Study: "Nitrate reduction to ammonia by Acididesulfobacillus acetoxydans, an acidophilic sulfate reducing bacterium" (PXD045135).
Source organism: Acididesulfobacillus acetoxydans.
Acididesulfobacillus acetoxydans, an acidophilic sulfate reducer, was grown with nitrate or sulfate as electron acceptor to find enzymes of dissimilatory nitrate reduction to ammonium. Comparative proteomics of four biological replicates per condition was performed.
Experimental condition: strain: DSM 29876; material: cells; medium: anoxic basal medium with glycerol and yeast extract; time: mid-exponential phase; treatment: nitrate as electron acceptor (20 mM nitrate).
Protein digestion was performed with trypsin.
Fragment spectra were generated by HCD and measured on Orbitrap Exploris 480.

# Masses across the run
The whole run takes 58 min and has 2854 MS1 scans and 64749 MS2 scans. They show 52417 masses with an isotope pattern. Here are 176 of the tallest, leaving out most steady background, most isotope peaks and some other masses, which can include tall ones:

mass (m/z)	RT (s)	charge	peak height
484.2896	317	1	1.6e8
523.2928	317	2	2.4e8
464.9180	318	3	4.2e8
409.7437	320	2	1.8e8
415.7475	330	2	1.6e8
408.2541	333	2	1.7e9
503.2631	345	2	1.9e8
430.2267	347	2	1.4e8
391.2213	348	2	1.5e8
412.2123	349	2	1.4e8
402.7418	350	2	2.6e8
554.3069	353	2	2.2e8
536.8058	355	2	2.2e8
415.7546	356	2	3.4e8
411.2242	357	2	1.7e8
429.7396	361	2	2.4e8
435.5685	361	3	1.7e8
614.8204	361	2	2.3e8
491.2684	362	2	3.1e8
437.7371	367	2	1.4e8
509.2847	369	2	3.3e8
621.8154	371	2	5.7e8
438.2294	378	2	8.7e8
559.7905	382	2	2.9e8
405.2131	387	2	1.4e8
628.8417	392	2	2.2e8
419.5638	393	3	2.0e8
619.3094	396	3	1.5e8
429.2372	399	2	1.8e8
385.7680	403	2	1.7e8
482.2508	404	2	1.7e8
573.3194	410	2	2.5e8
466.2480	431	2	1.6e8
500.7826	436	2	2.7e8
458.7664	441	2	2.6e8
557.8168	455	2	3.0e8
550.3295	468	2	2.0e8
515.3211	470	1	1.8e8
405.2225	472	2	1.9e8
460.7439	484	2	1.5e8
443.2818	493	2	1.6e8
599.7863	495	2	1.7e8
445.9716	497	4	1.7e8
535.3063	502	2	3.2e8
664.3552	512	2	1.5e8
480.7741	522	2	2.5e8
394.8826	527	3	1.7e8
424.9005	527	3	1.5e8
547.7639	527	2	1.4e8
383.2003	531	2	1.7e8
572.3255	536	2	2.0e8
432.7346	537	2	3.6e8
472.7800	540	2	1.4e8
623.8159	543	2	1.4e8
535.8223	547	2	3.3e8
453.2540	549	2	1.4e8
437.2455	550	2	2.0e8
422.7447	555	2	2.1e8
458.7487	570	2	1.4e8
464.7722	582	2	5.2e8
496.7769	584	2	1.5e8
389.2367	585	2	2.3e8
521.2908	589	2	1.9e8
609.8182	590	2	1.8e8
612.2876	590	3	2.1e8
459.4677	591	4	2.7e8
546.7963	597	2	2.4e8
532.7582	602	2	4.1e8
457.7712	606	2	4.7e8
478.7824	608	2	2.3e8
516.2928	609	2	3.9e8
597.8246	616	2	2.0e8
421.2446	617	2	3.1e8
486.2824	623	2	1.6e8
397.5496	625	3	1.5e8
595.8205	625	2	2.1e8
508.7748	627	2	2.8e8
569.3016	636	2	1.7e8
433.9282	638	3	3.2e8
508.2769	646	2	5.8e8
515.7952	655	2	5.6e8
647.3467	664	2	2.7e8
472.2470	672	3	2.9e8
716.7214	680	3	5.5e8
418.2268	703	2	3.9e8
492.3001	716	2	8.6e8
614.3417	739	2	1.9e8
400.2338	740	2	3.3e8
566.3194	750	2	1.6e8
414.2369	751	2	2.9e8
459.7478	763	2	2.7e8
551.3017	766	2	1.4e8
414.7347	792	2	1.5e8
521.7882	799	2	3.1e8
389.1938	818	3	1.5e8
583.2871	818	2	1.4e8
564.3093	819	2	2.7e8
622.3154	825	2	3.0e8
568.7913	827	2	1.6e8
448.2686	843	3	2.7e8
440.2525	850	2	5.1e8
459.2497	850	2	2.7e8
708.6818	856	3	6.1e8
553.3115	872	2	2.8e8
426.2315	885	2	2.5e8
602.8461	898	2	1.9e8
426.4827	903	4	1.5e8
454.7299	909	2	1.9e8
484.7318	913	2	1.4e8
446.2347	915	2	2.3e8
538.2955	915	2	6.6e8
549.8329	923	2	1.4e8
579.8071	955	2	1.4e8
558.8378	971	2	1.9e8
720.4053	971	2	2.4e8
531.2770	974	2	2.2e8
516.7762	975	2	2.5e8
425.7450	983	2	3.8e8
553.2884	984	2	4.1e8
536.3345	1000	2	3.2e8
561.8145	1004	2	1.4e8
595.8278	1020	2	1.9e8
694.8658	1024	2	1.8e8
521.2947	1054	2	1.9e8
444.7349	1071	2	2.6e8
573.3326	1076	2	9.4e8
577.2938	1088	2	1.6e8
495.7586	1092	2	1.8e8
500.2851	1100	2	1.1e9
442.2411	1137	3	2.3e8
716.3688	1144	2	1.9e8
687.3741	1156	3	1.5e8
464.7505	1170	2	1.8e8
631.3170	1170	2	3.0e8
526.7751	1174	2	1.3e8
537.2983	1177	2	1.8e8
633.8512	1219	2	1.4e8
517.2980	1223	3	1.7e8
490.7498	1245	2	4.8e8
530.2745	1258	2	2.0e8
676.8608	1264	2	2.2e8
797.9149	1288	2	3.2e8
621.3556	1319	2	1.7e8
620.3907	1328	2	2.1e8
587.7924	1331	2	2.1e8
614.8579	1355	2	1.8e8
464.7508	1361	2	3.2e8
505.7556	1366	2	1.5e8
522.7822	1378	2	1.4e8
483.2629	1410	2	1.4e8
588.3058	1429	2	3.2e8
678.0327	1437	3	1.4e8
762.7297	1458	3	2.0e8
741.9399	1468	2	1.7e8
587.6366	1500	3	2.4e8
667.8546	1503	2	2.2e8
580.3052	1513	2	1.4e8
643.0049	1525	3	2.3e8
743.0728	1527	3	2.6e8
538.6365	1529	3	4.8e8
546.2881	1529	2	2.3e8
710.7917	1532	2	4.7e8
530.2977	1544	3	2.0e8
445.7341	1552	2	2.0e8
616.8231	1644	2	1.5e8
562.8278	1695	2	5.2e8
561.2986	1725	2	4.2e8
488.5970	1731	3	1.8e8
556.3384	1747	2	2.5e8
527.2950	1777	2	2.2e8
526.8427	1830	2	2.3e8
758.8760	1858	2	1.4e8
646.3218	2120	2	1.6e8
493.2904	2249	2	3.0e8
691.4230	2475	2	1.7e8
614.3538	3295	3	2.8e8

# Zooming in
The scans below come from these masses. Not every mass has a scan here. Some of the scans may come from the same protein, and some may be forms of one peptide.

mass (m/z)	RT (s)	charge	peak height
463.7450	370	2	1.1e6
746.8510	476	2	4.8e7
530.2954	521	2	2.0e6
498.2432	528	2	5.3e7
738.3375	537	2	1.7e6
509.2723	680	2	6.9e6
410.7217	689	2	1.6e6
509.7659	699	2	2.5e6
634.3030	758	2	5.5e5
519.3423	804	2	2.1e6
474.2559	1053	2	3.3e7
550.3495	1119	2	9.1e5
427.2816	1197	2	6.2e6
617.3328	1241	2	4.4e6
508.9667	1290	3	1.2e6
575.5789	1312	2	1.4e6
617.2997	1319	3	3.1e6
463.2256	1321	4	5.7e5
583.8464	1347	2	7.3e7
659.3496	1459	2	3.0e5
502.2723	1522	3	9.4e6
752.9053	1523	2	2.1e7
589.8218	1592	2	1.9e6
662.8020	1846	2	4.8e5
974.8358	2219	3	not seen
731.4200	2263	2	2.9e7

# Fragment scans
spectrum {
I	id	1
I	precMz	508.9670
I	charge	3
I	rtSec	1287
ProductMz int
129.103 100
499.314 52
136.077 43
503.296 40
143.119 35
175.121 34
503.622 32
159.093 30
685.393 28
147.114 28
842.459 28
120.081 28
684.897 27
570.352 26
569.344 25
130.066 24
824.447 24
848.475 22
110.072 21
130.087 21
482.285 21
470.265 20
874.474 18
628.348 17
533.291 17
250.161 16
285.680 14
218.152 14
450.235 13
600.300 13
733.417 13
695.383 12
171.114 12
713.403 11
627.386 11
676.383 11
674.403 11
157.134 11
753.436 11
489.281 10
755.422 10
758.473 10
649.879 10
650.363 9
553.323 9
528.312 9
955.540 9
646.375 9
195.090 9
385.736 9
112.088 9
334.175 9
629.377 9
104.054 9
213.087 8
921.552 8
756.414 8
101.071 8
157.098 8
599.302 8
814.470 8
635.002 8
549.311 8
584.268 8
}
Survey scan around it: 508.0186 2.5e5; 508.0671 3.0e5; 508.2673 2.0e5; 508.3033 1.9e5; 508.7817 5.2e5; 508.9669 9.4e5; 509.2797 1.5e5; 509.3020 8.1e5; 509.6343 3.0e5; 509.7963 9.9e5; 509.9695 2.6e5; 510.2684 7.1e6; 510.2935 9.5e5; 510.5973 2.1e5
Explained peaks: y1 at 175.121, y4 at 499.314, y4²⁺ at 250.161, y5 at 570.352, y5²⁺ at 285.680, y7²⁺ at 385.736, y9²⁺ at 528.312, y11²⁺ at 628.348, y12²⁺ at 684.897, b5 at 569.344, b6 at 755.422, b7 at 842.459, b8 at 955.540, y4-NH3 at 482.285, y5-NH3 at 553.323, y7-NH3 at 753.436, y8-NH3²⁺ at 470.265, y12-NH3²⁺ at 676.383, b7-H2O at 824.447, parent-NH3³⁺ at 503.296, Imm-R-NH3 at 112.088, Imm-W at 159.093, y12²⁺ 13C at 685.393
Rank 1: RLAEVWSLAPARR
Conf.: near certain

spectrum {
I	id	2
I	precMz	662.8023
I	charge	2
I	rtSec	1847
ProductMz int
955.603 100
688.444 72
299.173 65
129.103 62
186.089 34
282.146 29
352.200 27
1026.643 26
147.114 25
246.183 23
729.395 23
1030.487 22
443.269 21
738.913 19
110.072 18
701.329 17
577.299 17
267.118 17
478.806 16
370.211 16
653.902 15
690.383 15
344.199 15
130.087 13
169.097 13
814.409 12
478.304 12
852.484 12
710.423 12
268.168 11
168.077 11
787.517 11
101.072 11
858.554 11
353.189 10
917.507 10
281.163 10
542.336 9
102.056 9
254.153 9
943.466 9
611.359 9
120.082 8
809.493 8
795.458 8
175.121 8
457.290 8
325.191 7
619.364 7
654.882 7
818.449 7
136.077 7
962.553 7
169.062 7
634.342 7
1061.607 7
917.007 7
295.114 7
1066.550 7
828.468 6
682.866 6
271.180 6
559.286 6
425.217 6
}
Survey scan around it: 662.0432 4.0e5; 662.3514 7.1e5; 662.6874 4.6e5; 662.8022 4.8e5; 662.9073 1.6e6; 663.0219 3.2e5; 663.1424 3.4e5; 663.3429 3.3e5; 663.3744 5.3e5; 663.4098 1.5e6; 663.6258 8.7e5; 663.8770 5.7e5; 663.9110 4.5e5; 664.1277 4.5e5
Explained peaks: y1 at 175.121, y5 at 701.329, y6 at 814.409, y7 at 943.466, y8 at 1030.487, b2 at 295.114, a2 at 267.118, Imm-E at 102.056, Imm-F at 120.082, Imm-Y at 136.077
Rank 1: M(+15.99)FSEISEYFR
Conf.: very likely
Probably mixed in: QGLAPAVPFVVVK (2+), giving y1 at 147.114, b2 at 186.089, y2 at 246.183, b3 at 299.173, b4 at 370.211, y6 at 688.444, y7 at 787.517, y8 at 858.554, y9 at 955.603, y10 at 1026.643

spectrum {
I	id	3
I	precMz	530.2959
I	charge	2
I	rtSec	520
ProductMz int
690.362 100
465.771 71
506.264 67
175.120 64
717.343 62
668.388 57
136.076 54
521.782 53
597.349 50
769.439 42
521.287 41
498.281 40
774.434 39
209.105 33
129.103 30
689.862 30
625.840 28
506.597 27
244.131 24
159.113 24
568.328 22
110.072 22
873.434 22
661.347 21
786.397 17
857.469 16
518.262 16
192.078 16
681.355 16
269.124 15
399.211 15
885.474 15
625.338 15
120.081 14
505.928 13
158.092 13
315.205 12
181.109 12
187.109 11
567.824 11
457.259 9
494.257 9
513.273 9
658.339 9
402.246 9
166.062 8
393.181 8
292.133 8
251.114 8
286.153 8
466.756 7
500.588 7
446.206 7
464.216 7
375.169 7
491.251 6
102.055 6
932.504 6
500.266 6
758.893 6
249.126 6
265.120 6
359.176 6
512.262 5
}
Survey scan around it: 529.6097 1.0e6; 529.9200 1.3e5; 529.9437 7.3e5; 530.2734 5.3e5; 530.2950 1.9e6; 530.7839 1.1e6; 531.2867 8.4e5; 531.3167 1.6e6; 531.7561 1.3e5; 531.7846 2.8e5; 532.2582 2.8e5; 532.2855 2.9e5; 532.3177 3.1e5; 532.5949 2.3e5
Explained peaks: y1 at 175.120, y3 at 402.246, y5 at 661.347, y6 at 774.434, y7²⁺ at 465.771, b2 at 286.153, b5 at 658.339, b6 at 786.397, b7 at 885.474, y1-NH3 at 158.092, y7-NH3²⁺ at 457.259, b2-NH3 at 269.124, b4-H2O at 512.262, a1 at 102.055, a7 at 857.469, parent-H2O²⁺ at 521.287, parent-NH3²⁺ at 521.782
Rank 1: ERLMQQVR
Conf.: near certain
Probably mixed in: AGYTAVVSHR (2+), giving b3 at 292.133, b4 at 393.181, y3 at 399.211, b5 at 464.216, y4 at 498.281, y5 at 597.349, y6 at 668.388, y7 at 769.439, y8 at 932.504

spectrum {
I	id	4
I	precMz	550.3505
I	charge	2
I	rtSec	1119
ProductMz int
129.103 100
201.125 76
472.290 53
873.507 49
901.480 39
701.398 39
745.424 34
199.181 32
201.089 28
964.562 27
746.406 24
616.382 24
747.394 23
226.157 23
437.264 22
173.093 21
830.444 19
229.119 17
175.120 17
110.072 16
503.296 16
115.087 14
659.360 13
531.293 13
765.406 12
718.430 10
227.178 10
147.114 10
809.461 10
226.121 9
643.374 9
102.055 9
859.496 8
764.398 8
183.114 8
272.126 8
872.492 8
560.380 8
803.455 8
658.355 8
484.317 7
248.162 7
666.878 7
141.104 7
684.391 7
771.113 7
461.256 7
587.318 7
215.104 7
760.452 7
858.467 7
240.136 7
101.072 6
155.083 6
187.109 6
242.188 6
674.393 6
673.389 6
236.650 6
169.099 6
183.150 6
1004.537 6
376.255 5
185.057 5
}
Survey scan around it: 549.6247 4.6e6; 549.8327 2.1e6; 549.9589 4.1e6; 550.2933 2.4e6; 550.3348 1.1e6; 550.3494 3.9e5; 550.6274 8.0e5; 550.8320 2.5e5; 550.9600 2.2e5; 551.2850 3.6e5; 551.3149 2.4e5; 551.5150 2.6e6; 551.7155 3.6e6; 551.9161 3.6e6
Explained peaks: y1 at 175.120, y5 at 503.296, y6 at 616.382, y7 at 745.424, y8²⁺ at 437.264, b2 at 227.178, b4 at 484.317, a2 at 199.181, Imm-E at 102.055
Rank 1: LLKEIGSLAR
Conf.: near certain
Probably mixed in: EVLHIGDPQADPTVR (3+), giving b2 at 229.119, y4 at 472.290, y5 at 587.318, y6 at 658.355, b7 at 764.398

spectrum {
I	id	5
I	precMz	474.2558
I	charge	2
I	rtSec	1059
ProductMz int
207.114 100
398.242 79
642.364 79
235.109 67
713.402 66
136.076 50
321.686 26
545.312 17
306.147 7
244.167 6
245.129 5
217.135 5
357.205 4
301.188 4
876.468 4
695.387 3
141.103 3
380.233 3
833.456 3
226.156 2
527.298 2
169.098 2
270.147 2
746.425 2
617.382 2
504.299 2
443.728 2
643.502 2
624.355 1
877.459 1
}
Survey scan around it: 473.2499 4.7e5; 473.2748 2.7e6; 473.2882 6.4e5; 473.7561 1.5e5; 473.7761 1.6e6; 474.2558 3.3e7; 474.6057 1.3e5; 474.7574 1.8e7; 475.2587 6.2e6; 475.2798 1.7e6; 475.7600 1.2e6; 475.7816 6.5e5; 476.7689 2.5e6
Explained peaks: y2 at 244.167, y3 at 301.188, y4 at 398.242, y5 at 545.312, y6 at 642.364, y6²⁺ at 321.686, y7 at 713.402, y7²⁺ at 357.205, y8 at 876.468, b2 at 235.109, b3 at 306.147, y2-H2O at 226.156, y4-H2O at 380.233, a2 at 207.114, int(AP-CO) at 141.103, int(AP) at 169.098, int(PF-CO) at 217.135, int(PF) at 245.129, Imm-Y at 136.076
Rank 1: AYAPFPGPK
Conf.: near certain

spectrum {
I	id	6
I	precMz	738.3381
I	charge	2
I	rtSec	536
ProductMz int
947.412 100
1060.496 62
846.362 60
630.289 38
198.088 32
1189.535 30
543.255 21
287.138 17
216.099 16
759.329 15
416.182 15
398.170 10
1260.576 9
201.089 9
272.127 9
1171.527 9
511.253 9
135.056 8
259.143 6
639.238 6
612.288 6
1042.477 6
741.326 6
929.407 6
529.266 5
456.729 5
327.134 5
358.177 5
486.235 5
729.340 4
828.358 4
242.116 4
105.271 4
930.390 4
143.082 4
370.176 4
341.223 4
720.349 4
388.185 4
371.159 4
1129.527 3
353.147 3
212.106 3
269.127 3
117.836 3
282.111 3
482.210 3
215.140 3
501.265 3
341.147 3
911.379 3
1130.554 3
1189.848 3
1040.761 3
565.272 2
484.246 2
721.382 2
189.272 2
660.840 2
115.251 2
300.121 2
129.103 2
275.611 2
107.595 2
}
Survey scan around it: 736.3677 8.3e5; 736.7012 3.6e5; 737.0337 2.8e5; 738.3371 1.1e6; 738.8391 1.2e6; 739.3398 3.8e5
Explained peaks: y4 at 358.177, y5 at 486.235, y6 at 543.255, y7 at 630.289, y8 at 759.329, y9 at 846.362, y10 at 947.412, y11 at 1060.496, y12 at 1189.535, y13 at 1260.576, b3 at 216.099, b4 at 287.138, b5 at 416.182, b6 at 529.266, y1-H2O at 129.103, y4-NH3 at 341.147, y8-H2O at 741.326, y8-H2O²⁺ at 371.159, y9-H2O at 828.358, y10-H2O at 929.407, y10-NH3 at 930.390, y11-H2O at 1042.477, y12-H2O at 1171.527, b3-H2O at 198.088, b4-H2O at 269.127, b5-H2O at 398.170, b6-H2O at 511.253, a4 at 259.143, a5 at 388.185, parent-H2O²⁺ at 729.340, int(AA) at 143.082, int(AE) at 201.089, int(LT) at 215.140, int(AAE) at 272.127
Rank 1: GSAAELTSESGQN(-17.03)GGK
Conf.: likely

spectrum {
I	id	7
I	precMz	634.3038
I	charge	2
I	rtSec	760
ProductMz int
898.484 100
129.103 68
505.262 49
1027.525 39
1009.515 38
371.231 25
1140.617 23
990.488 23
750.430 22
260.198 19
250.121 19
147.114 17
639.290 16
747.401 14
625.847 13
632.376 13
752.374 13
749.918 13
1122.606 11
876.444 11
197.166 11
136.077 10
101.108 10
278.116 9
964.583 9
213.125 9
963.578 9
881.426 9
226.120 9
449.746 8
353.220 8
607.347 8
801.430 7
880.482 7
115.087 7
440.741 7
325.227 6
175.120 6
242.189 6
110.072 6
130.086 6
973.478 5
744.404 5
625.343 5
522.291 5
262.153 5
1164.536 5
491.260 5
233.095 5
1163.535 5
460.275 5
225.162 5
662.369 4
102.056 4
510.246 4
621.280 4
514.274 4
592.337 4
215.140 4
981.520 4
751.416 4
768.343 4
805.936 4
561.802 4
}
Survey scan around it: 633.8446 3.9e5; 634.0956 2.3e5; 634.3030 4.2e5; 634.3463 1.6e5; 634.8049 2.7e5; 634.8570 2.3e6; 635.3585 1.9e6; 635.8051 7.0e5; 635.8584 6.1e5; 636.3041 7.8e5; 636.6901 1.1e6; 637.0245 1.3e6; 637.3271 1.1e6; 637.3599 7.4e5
Explained peaks: y1 at 175.120, y2 at 262.153, y6 at 632.376, y7 at 747.401, y8 at 876.444, y9 at 990.488, b2 at 278.116, a2 at 250.121, Imm-E at 102.056, Imm-Y at 136.077
Rank 1: NYNEDGTLVSR
Conf.: very likely
Probably mixed in: KIEPGHFAEIK (2+), giving y1 at 147.114, b2 at 242.189, y2 at 260.198, b3 at 371.231, y5 at 607.347, b6 at 662.369, y6 at 744.404, y7 at 801.430, y8 at 898.484, b9 at 1009.515, y9 at 1027.525, b10 at 1122.606, y10 at 1140.617

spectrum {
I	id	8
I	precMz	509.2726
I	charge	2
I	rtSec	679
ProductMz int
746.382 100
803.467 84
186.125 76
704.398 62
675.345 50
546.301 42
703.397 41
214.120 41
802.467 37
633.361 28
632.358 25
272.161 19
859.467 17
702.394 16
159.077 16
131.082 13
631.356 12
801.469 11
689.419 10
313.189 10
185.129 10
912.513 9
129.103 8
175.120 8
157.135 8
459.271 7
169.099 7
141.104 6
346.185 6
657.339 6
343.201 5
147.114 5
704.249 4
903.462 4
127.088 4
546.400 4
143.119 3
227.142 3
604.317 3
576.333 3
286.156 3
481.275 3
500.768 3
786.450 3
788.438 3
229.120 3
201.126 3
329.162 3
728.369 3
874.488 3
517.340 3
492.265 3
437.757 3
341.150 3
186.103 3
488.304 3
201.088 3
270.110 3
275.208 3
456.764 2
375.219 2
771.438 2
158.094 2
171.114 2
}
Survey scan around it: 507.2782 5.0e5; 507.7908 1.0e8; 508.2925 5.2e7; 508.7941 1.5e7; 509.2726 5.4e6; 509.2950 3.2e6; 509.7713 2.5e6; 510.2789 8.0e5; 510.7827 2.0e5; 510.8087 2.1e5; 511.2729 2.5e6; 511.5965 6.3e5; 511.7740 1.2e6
Explained peaks: y1 at 175.120, y3 at 346.185, y4 at 459.271, y5 at 546.301, y6 at 675.345, y7 at 746.382, y8 at 859.467, b2 at 159.077, b3 at 272.161, b4 at 343.201, y1-NH3 at 158.094, y3-NH3 at 329.162, y6-H2O at 657.339, y7-H2O at 728.369, a2 at 131.082
Rank 1: SAIAESINGR
Conf.: near certain

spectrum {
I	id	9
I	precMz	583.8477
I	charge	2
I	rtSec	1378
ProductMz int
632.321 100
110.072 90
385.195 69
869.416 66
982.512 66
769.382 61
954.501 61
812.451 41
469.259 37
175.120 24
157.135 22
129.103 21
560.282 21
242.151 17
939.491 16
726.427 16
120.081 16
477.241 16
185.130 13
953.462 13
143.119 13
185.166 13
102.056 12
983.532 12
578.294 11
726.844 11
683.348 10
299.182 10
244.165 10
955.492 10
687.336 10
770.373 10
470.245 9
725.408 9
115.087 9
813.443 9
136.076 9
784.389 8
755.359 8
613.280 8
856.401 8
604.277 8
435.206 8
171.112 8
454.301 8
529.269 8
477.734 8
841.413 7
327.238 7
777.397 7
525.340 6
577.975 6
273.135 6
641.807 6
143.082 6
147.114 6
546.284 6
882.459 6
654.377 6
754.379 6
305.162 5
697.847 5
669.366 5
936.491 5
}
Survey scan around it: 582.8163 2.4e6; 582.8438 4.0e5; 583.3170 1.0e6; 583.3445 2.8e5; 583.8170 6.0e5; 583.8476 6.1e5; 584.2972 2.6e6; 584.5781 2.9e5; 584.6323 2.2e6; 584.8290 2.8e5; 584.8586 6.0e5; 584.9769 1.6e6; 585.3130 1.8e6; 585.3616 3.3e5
Explained peaks: y1 at 147.114, y2 at 244.165, y4 at 454.301, y5 at 525.340, y6 at 654.377, y7 at 725.408, y8 at 812.451, b2 at 185.130, b3 at 242.151, y1-H2O at 129.103, a2 at 157.135, Imm-E at 102.056
Rank 1: ALGISAEAPLPK
Conf.: very likely
Probably mixed in: AARPGETEGIHYFFR (3+), giving b2 at 143.082, y1 at 175.120, b3 at 299.182, y3 at 469.259, y4 at 632.321, b7 at 683.348, y5 at 769.382, b9 at 869.416, y6 at 882.459

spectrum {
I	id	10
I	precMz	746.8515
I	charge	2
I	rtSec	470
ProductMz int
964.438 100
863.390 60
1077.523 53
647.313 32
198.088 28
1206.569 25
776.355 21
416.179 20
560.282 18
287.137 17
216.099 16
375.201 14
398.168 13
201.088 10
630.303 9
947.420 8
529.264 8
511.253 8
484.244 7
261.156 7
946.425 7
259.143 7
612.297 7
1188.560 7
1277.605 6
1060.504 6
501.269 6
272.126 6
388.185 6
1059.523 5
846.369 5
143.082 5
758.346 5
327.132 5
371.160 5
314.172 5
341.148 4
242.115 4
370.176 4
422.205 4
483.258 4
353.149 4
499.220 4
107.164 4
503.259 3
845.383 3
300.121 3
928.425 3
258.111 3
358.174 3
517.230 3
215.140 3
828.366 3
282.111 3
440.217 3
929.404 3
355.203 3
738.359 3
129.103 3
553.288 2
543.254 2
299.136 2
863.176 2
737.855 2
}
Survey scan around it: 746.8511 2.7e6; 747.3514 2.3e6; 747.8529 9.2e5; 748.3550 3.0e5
Explained peaks: y3 at 261.156, y4 at 375.201, y5 at 503.259, y6 at 560.282, y7 at 647.313, y8 at 776.355, y9 at 863.390, y10 at 964.438, y11 at 1077.523, y12 at 1206.569, y13 at 1277.605, b3 at 216.099, b4 at 287.137, b5 at 416.179, b6 at 529.264, y1-H2O at 129.103, y4-NH3 at 358.174, y6-NH3 at 543.254, y8-H2O at 758.346, y9-H2O at 845.383, y10-H2O at 946.425, y10-NH3 at 947.420, y11-NH3 at 1060.504, y12-H2O at 1188.560, b3-H2O at 198.088, b5-H2O at 398.168, b6-H2O at 511.253, b7-H2O at 612.297, a4 at 259.143, a5 at 388.185, a6 at 501.269, int(AA) at 143.082, int(AE) at 201.088, int(LT) at 215.140, int(AAE) at 272.126, int(AEL) at 314.172
Rank 1: GSAAELTSESGQNGGK
Conf.: near certain

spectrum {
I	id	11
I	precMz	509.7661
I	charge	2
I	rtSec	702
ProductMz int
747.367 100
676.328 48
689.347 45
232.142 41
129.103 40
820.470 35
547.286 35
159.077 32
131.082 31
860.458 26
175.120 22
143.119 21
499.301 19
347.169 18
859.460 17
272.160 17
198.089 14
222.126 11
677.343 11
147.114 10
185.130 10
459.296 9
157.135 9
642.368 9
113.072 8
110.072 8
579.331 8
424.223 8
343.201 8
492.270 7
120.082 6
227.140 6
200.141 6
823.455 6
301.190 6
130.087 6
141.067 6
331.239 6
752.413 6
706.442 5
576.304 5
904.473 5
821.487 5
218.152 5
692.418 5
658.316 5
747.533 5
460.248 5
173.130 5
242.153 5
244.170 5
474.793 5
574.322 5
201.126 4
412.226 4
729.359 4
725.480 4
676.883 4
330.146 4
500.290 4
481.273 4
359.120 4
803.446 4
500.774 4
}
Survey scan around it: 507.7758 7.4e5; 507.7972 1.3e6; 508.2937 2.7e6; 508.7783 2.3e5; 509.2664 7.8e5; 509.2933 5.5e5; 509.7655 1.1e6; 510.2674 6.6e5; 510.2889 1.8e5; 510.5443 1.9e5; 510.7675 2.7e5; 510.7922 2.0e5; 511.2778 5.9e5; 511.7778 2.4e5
Relative to scan 8, this peptide measures about 0.99 Da heavier. Recurring here: that scan's b2, b3, b4 and y1. Moved by the same mass: that scan's y3 to 347.169, y4 to 460.248, y5 to 547.286, y6 to 676.328, y7 to 747.367.
Explained peaks: y1 at 175.120, y2 at 232.142, y3 at 347.169, y4 at 460.248, y5 at 547.286, y6 at 676.328, y7 at 747.367, y8 at 860.458, b2 at 159.077, b3 at 272.160, b4 at 343.201, y3-NH3 at 330.146, y6-H2O at 658.316, y7-H2O at 729.359, b2-H2O at 141.067, a2 at 131.082, a3 at 244.170, int(AI-CO) at 157.135, int(SI-CO) at 173.130, int(AI) at 185.130, int(SI) at 201.126
Rank 1: SAIAESIN(+0.98)GR
Conf.: near certain

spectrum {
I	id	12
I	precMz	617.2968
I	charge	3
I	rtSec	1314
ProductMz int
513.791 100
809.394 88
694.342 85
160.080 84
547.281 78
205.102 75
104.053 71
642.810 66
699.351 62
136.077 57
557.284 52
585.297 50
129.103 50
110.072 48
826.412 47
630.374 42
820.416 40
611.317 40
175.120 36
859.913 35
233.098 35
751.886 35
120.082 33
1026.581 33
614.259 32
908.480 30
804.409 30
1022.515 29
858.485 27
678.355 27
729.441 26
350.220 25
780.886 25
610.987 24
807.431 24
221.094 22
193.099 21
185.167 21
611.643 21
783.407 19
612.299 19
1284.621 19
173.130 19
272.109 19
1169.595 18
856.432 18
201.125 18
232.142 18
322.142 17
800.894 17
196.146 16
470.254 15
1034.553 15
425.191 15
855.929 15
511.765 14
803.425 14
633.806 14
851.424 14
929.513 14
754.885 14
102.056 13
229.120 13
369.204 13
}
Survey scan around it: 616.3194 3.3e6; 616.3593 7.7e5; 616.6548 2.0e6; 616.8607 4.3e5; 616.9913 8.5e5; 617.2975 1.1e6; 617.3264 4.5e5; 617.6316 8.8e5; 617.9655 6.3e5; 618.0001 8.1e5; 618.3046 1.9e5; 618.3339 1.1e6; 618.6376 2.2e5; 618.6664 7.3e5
Explained peaks: y1 at 175.120, y2 at 232.142, y3 at 369.204, y4 at 470.254, y5 at 557.284, y6 at 694.342, y7 at 807.431, y8 at 908.480, y9 at 1022.515, y9²⁺ at 511.765, y10 at 1169.595, y10²⁺ at 585.297, y11 at 1284.621, y11²⁺ at 642.810, y12²⁺ at 699.351, y13²⁺ at 780.886, y14²⁺ at 809.394, y15²⁺ at 859.913, b2 at 233.098, y11-H2O²⁺ at 633.806, y14-NH3²⁺ at 800.894, y15-NH3²⁺ at 851.424, b3-H2O at 272.109, a2 at 205.102, int(GY-CO) at 193.099, int(LD-CO) at 201.125, int(GY) at 221.094, int(LD) at 229.120, int(TGY) at 322.142, Imm-M at 104.053, Imm-H at 110.072, Imm-F at 120.082, Imm-Y at 136.077
Rank 1: MTGYLDFNTLHSTHGR
Conf.: near certain
Probably mixed in: VIHFDVDPAEVNKNVR (3+), giving b3 at 350.220, y5 at 630.374, y6 at 729.441, b7 at 826.412, y7 at 858.485, y9 at 1026.581

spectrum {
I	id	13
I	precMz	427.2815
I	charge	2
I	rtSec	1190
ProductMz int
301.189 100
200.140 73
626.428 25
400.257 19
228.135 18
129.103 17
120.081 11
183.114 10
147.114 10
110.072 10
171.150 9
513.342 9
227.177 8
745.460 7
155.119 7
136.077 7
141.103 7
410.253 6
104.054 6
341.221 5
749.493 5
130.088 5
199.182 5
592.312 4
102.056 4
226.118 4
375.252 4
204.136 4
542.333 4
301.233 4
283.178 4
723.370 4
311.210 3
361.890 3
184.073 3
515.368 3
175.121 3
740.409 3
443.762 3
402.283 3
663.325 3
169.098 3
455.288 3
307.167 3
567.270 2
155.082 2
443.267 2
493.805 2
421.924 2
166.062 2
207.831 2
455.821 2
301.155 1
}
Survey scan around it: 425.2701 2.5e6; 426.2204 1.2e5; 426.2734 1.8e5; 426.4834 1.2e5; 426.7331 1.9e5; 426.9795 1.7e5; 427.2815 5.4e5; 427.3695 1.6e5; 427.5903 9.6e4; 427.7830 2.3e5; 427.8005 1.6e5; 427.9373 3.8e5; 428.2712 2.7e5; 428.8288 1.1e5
Explained peaks: y1 at 147.114, y2 at 204.136, y3 at 301.189, y4 at 400.257, y5 at 513.342, y6 at 626.428, b2 at 228.135, b3 at 341.221, y1-H2O at 129.103, y1-NH3 at 130.088, y3-H2O at 283.178, a2 at 200.140, int(PG) at 155.082, int(IL-CO) at 199.182, int(IL) at 227.177
Rank 1: NILIVPGK
Conf.: near certain

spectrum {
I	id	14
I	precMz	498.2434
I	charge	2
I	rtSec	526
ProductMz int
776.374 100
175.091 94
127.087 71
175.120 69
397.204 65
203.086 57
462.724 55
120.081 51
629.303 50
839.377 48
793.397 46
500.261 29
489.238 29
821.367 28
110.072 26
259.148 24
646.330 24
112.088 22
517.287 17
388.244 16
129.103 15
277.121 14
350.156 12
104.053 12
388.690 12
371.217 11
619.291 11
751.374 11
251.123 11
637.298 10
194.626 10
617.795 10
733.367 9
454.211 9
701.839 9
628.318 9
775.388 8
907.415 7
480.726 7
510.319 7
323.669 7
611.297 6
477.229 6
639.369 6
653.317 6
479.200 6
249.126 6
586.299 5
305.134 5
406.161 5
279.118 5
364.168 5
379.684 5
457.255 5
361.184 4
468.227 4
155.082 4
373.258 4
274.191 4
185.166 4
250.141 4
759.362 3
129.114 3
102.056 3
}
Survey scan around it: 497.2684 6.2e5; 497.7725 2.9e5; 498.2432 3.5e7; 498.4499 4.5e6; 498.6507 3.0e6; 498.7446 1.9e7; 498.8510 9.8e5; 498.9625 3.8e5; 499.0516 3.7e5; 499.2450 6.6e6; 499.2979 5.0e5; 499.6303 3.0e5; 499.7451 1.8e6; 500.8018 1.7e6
Explained peaks: y1 at 175.120, y3 at 388.244, y4 at 517.287, y4²⁺ at 259.148, y5 at 646.330, y5²⁺ at 323.669, y6 at 793.397, y6²⁺ at 397.204, y7²⁺ at 462.724, b2 at 203.086, b3 at 350.156, b4 at 479.200, b7 at 821.367, y3-NH3 at 371.217, y4-NH3 at 500.261, y4-H2O²⁺ at 250.141, y5-H2O at 628.318, y5-NH3 at 629.303, y6-H2O at 775.388, y6-NH3 at 776.374, y6-NH3²⁺ at 388.690, y7-NH3 at 907.415, y7-NH3²⁺ at 454.211, a2 at 175.091, parent-H2O²⁺ at 489.238, int(FE-CO) at 249.126, int(MF-CO) at 251.123, int(FE) at 277.121, int(MF) at 279.118, int(FEE) at 406.161, Imm-E at 102.056, Imm-M at 104.053, Imm-R-NH3 at 112.088, Imm-F at 120.081, Imm-R at 129.114
Rank 1: AMFEEGRR
Conf.: near certain

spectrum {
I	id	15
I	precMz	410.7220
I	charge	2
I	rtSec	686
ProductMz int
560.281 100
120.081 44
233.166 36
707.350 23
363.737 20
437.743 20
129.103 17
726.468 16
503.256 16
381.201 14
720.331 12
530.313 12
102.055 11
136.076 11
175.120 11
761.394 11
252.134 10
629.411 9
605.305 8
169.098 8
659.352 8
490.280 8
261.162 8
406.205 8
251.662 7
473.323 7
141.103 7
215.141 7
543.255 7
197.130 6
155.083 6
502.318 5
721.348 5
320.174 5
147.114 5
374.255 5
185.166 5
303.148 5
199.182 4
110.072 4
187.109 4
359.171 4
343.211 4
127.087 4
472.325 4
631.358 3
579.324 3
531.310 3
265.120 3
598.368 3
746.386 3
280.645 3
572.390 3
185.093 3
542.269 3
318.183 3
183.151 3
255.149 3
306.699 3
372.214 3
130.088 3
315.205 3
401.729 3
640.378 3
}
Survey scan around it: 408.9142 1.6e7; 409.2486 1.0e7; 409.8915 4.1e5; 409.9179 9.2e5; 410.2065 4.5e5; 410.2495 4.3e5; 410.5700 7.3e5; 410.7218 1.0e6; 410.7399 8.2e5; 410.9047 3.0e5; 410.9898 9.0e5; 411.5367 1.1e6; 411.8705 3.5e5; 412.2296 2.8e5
Explained peaks: y1 at 175.120, y4 at 406.205, y5 at 503.256, y5²⁺ at 252.134, y6 at 560.281, y6²⁺ at 280.645, y7 at 707.350, b2 at 261.162, b3 at 318.183, y6-H2O at 542.269, y6-NH3 at 543.255, a2 at 233.166, int(GP-CO) at 127.087, int(GP) at 155.083, int(PS) at 185.093, Imm-F at 120.081
Rank 1: LFGPSGSR
Conf.: near certain

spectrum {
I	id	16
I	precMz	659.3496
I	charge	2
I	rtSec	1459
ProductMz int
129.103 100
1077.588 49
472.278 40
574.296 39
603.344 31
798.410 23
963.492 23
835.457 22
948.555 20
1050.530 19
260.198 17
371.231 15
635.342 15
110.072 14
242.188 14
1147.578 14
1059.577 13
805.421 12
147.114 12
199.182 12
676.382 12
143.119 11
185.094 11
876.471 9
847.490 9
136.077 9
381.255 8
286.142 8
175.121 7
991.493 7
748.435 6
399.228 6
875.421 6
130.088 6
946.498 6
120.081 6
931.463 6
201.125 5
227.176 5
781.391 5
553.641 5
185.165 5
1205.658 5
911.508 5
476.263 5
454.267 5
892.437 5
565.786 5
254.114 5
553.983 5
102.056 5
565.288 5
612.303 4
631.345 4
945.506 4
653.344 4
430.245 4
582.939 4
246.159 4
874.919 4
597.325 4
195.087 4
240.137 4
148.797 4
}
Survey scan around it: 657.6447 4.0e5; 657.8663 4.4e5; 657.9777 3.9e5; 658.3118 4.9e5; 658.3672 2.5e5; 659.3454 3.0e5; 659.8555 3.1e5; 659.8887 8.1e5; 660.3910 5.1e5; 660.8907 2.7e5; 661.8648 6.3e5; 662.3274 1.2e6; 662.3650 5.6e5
Explained peaks: y1 at 175.121, y2 at 246.159, y4 at 476.263, y6 at 676.382, y7 at 805.421, y8 at 876.471, y9 at 963.492, y10 at 1050.530, y11 at 1147.578, y11²⁺ at 574.296, y11-H2O²⁺ at 565.288, y11-NH3²⁺ at 565.786, a2 at 143.119, Imm-E at 102.056
Rank 1: GIPSSAESIMVAR
Conf.: near certain
Probably mixed in: IKELSLYPDLK (2+), giving y1 at 147.114, b2 at 242.188, y2 at 260.198, b3 at 371.231, y4 at 472.278, y5 at 635.342, y7 at 835.457, b7 at 847.490, b9 at 1059.577, y9 at 1077.588

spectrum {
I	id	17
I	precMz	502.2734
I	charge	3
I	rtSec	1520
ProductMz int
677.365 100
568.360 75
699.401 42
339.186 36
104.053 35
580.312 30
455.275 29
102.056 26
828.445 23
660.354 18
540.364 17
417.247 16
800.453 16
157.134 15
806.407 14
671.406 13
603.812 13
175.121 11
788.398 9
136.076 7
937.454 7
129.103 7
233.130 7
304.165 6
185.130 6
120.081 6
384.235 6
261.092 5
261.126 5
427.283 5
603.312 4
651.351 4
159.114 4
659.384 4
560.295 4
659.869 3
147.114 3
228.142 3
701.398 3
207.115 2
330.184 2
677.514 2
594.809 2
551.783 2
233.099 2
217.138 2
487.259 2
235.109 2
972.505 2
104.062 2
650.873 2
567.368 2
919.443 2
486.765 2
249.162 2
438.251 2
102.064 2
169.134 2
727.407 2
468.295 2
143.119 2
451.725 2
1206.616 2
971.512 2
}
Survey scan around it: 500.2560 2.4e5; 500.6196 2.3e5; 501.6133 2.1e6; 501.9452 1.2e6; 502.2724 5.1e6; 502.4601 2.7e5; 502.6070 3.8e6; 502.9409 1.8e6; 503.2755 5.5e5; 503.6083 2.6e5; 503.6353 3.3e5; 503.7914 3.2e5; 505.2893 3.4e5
Explained peaks: y1 at 175.121, y2 at 304.165, y3 at 417.247, y4 at 580.312, y5 at 677.365, y5²⁺ at 339.186, y6 at 806.407, y7 at 937.454, b3 at 384.235, b4 at 455.275, b4²⁺ at 228.142, b5 at 568.360, b6 at 699.401, b7 at 828.445, y5-H2O²⁺ at 330.184, y6-H2O at 788.398, y7-H2O at 919.443, b4-NH3 at 438.251, a4 at 427.283, a5 at 540.364, a6 at 671.406, a7 at 800.453, int(LA-CO) at 157.134, int(LA) at 185.130, int(ME-CO) at 233.099, int(PY-CO) at 233.130, int(ME) at 261.092, int(PY) at 261.126, Imm-E at 102.056, Imm-M at 104.053, Imm-Y at 136.076
Rank 1: RNLALMEPYLER
Conf.: near certain

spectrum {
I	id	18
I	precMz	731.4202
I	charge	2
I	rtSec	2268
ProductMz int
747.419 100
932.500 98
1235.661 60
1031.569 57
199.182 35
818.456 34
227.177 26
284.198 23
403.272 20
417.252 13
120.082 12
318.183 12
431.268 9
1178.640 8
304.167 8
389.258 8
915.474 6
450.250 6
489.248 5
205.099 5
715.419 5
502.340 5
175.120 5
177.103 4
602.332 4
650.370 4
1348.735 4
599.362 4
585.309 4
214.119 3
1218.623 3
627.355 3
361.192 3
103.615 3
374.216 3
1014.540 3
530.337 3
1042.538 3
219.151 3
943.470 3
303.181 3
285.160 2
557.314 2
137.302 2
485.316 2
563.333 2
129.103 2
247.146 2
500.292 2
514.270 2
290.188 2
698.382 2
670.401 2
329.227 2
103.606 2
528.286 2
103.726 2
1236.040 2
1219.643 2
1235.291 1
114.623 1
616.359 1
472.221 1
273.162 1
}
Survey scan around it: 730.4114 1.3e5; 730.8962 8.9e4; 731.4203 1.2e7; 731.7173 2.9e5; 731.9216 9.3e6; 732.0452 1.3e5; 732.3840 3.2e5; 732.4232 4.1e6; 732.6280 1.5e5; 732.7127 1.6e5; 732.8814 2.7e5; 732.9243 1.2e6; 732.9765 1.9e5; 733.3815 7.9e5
Explained peaks: y1 at 175.120, y2 at 303.181, y3 at 450.250, y4 at 563.333, y5 at 650.370, y6 at 747.419, y6²⁺ at 374.216, y7 at 818.456, y8 at 932.500, y9 at 1031.569, y10 at 1178.640, y11 at 1235.661, y12 at 1348.735, b2 at 227.177, b3 at 284.198, b4 at 431.268, b5 at 530.337, b7 at 715.419, y8-NH3 at 915.474, y9-NH3 at 1014.540, y11-NH3 at 1218.623, b6-NH3 at 627.355, a2 at 199.182, a4 at 403.272, a5 at 502.340, int(GF-CO) at 177.103, int(GF) at 205.099, int(VN) at 214.119, int(FV-CO) at 219.151, int(FV) at 247.146, int(VNA) at 285.160, int(GFV) at 304.167, int(LGF) at 318.183, int(FVN) at 361.192, int(LGFV) at 417.252, Imm-F at 120.082
Rank 1: ILGFVNAPSLFQR
Conf.: near certain

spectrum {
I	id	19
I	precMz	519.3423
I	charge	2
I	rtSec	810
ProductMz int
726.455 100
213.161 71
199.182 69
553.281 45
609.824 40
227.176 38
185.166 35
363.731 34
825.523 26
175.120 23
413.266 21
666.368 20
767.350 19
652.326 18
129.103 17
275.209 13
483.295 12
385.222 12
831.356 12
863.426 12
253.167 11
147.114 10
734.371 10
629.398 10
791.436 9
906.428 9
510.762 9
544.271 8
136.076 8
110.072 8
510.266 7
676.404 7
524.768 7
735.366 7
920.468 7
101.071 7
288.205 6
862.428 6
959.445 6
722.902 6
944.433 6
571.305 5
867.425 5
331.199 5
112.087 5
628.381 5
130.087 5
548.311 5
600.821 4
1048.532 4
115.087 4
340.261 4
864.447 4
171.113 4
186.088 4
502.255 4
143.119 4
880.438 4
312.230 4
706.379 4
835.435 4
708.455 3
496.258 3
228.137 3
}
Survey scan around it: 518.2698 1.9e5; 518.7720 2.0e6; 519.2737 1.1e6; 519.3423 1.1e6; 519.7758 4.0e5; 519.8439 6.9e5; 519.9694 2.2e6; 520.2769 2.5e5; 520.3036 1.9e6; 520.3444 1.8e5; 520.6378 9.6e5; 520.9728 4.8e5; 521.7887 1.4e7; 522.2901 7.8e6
Explained peaks: y1 at 147.114, y3 at 331.199, y6 at 629.398, y7 at 726.455, y7²⁺ at 363.731, y8 at 825.523, y8²⁺ at 413.266, b2 at 213.161, b3 at 312.230, y1-H2O at 129.103, y1-NH3 at 130.087, a2 at 185.166, int(PGKLS) at 483.295
Rank 1: LVVPGKLSPK
Conf.: near certain
Probably mixed in: LLIIGGAEDKTGDKK (3+), giving b2 at 227.176, y2 at 275.209, b3 at 340.261, y6 at 676.404, y8 at 920.468, y10 at 1048.532

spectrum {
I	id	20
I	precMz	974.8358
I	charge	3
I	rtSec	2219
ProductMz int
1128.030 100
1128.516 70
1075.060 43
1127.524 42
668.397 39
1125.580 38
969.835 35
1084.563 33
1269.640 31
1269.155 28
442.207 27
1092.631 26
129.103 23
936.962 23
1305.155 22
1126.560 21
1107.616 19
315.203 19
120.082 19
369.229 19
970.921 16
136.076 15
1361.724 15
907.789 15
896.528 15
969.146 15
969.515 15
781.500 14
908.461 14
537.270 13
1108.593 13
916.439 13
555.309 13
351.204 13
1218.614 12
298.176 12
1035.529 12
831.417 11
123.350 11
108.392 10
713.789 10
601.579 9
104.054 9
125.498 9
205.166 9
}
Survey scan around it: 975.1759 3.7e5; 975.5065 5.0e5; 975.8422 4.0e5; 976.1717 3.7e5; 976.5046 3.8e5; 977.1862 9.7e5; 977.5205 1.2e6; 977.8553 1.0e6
Explained peaks: y6 at 668.397, y10 at 1107.616, b21²⁺ at 1127.524, y1-H2O at 129.103, Imm-F at 120.082, b21²⁺ 13C at 1128.030
Rank 1: LAEIHGAENVFDFSLGNPNVEPPVEVK with an M+1 precursor
Conf.: long shot
Competing matches: LAEIHGAEN(+0.98)VFDFSLGNPNVEPPVEVK [long shot]
Either deamidation, or the instrument picked a heavier isotope.

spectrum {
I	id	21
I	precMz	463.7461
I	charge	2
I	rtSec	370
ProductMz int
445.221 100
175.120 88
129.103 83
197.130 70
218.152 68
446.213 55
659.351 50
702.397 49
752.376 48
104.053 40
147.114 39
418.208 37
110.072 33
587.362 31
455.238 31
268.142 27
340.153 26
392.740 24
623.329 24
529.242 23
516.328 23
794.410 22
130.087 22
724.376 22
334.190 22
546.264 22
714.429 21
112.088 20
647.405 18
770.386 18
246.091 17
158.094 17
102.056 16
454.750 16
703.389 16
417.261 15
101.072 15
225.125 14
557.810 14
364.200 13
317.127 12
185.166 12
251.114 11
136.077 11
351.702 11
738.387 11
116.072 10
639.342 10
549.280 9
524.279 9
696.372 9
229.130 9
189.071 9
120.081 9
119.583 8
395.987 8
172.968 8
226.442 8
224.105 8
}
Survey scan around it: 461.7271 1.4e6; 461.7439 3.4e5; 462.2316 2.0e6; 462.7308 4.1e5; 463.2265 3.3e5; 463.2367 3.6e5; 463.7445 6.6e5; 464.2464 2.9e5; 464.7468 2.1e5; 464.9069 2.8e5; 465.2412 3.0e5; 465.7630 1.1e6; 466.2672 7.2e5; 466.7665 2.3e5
Explained peaks: y1 at 175.120, y4 at 418.208, y5 at 546.264, y6 at 659.351, b2 at 268.142, b6 at 623.329, b7 at 752.376, y1-NH3 at 158.094, y5-NH3 at 529.242, b2-NH3 at 251.114, b3-NH3 at 364.200, b5-NH3 at 549.280, a7 at 724.376, parent-NH3²⁺ at 455.238, Imm-Q at 101.072, Imm-E at 102.056, Imm-R-NH3 at 112.088
Rank 1: (-17.03)-QRLQGGER
Conf.: near certain

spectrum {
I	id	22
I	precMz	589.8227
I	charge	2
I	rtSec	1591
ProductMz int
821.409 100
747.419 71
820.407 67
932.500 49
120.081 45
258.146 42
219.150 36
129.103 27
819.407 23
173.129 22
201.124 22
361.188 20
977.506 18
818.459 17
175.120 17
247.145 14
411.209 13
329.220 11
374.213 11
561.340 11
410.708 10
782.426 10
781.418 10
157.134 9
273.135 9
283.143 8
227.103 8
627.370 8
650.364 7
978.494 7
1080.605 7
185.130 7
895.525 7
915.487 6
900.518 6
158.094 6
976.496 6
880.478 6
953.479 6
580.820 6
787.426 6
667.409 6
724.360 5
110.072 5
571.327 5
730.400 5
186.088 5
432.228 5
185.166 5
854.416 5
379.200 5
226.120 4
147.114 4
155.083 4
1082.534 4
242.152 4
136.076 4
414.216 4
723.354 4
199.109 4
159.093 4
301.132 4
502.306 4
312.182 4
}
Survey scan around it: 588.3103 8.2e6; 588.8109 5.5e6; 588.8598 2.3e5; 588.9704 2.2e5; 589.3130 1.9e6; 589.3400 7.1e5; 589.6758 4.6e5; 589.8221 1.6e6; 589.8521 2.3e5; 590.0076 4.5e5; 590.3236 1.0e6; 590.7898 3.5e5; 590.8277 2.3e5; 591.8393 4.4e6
Against scan 18, the neutral mass is about 283.19 Da lighter. Recurring here: scan 18's y1, y5, y6, y6²⁺, y7 and y8. Shifted by that mass: that scan's b5 to 247.145 (b2 here), b7 to 432.228 (b4 here).
Explained peaks: y1 at 175.120, y5 at 650.364, y6 at 747.419, y6²⁺ at 374.213, y7 at 818.459, y8 at 932.500, b2 at 247.145, b3 at 361.188, b4 at 432.228, y1-NH3 at 158.094, b4-H2O at 414.216, a2 at 219.150, parent-H2O²⁺ at 580.820, int(NAP) at 283.143, Imm-F at 120.081
Rank 1: FVNAPSLFQR
Conf.: near certain

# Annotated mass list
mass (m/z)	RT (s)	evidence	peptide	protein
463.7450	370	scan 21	(-17.03)-QRLQGGER	2-oxoglutarate synthase subunit KorB (A0A8S0W836)
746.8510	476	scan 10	GSAAELTSESGQNGGK	4Fe-4S ferredoxin, iron-sulphur binding, conserved site (A0A8S0X498)
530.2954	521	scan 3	ERLMQQVR	era
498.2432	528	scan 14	AMFEEGRR	Aminotransferase (A0A8S0WNT7)
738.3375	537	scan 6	GSAAELTSESGQN(-17.03)GGK (uncertain)	4Fe-4S ferredoxin, iron-sulphur binding, conserved site (A0A8S0X498), if the peptide is right
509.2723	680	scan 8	SAIAESINGR	Aminotransferase (A0A8S0WNT7)
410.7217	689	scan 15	LFGPSGSR	pxpA
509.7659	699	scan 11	SAIAESIN(+0.98)GR	Aminotransferase (A0A8S0WNT7)
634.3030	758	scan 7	NYNEDGTLVSR	pxpA
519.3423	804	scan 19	LVVPGKLSPK	pyrC
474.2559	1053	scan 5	AYAPFPGPK	4Fe-4S ferredoxin, iron-sulphur binding, conserved site (A0A8S0X498)
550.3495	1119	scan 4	LLKEIGSLAR	era
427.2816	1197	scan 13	NILIVPGK	Aminotransferase (A0A8S0WNT7)
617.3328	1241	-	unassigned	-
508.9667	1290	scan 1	RLAEVWSLAPARR	pyrC
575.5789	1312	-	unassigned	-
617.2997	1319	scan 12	MTGYLDFNTLHSTHGR	2-oxoglutarate synthase subunit KorB (A0A8S0W836)
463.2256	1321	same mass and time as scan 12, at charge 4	MTGYLDFNTLHSTHGR	2-oxoglutarate synthase subunit KorB (A0A8S0W836)
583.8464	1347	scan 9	ALGISAEAPLPK	4Fe-4S ferredoxin, iron-sulphur binding, conserved site (A0A8S0X498)
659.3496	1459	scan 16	GIPSSAESIMVAR	pyrC
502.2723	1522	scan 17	RNLALMEPYLER	4Fe-4S ferredoxin, iron-sulphur binding, conserved site (A0A8S0X498)
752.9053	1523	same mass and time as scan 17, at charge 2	RNLALMEPYLER	4Fe-4S ferredoxin, iron-sulphur binding, conserved site (A0A8S0X498)
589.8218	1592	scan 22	FVNAPSLFQR	Aminotransferase (A0A8S0WNT7)
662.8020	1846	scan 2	M(+15.99)FSEISEYFR	2-oxoglutarate synthase subunit KorB (A0A8S0W836)
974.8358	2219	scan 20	LAEIHGAENVFDFSLGNPNVEPPVEVK with an M+1 precursor (only a guess)	Aminotransferase (A0A8S0WNT7), if the peptide is right
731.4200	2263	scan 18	ILGFVNAPSLFQR	Aminotransferase (A0A8S0WNT7)

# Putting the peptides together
- Scans 1, 16 and 19: 3 peptides of Dihydroorotase (pyrC, A0A8S0W549). These scans cover residues 211-223 and 346-368 of its 444 residues.
- Scans 2, 12 and 21: 3 peptides of 2-oxoglutarate synthase subunit KorB (DEACI_2106, A0A8S0W836). These scans cover residues 1-10, 57-72 and 261-268 of its 268 residues.
- Scans 3 and 4: 2 peptides of GTPase Era (era, A0A8S0W5U0). These scans cover residues 136-143 and 255-264 of its 300 residues.
- Scans 5, 9, 10 and 17: 4 peptides of 4Fe-4S ferredoxin, iron-sulphur binding, conserved site (DEACI_1303, A0A8S0X498). These scans cover residues 55-63, 166-177, 187-202 and 288-299 of its 472 residues. Scan 6 may belong here too.
- Scans 7 and 15: 2 peptides of 5-oxoprolinase subunit A (pxpA, A0A8S0Y1J9). These scans cover residues 141-148 and 169-179 of its 250 residues.
- Scans 8, 11, 13, 14, 18 and 22: 5 peptides of Aminotransferase (DEACI_0575, A0A8S0WNT7). These scans cover residues 18-25, 81-90, 279-291 and 353-360 of its 394 residues. Scan 20 may belong here too.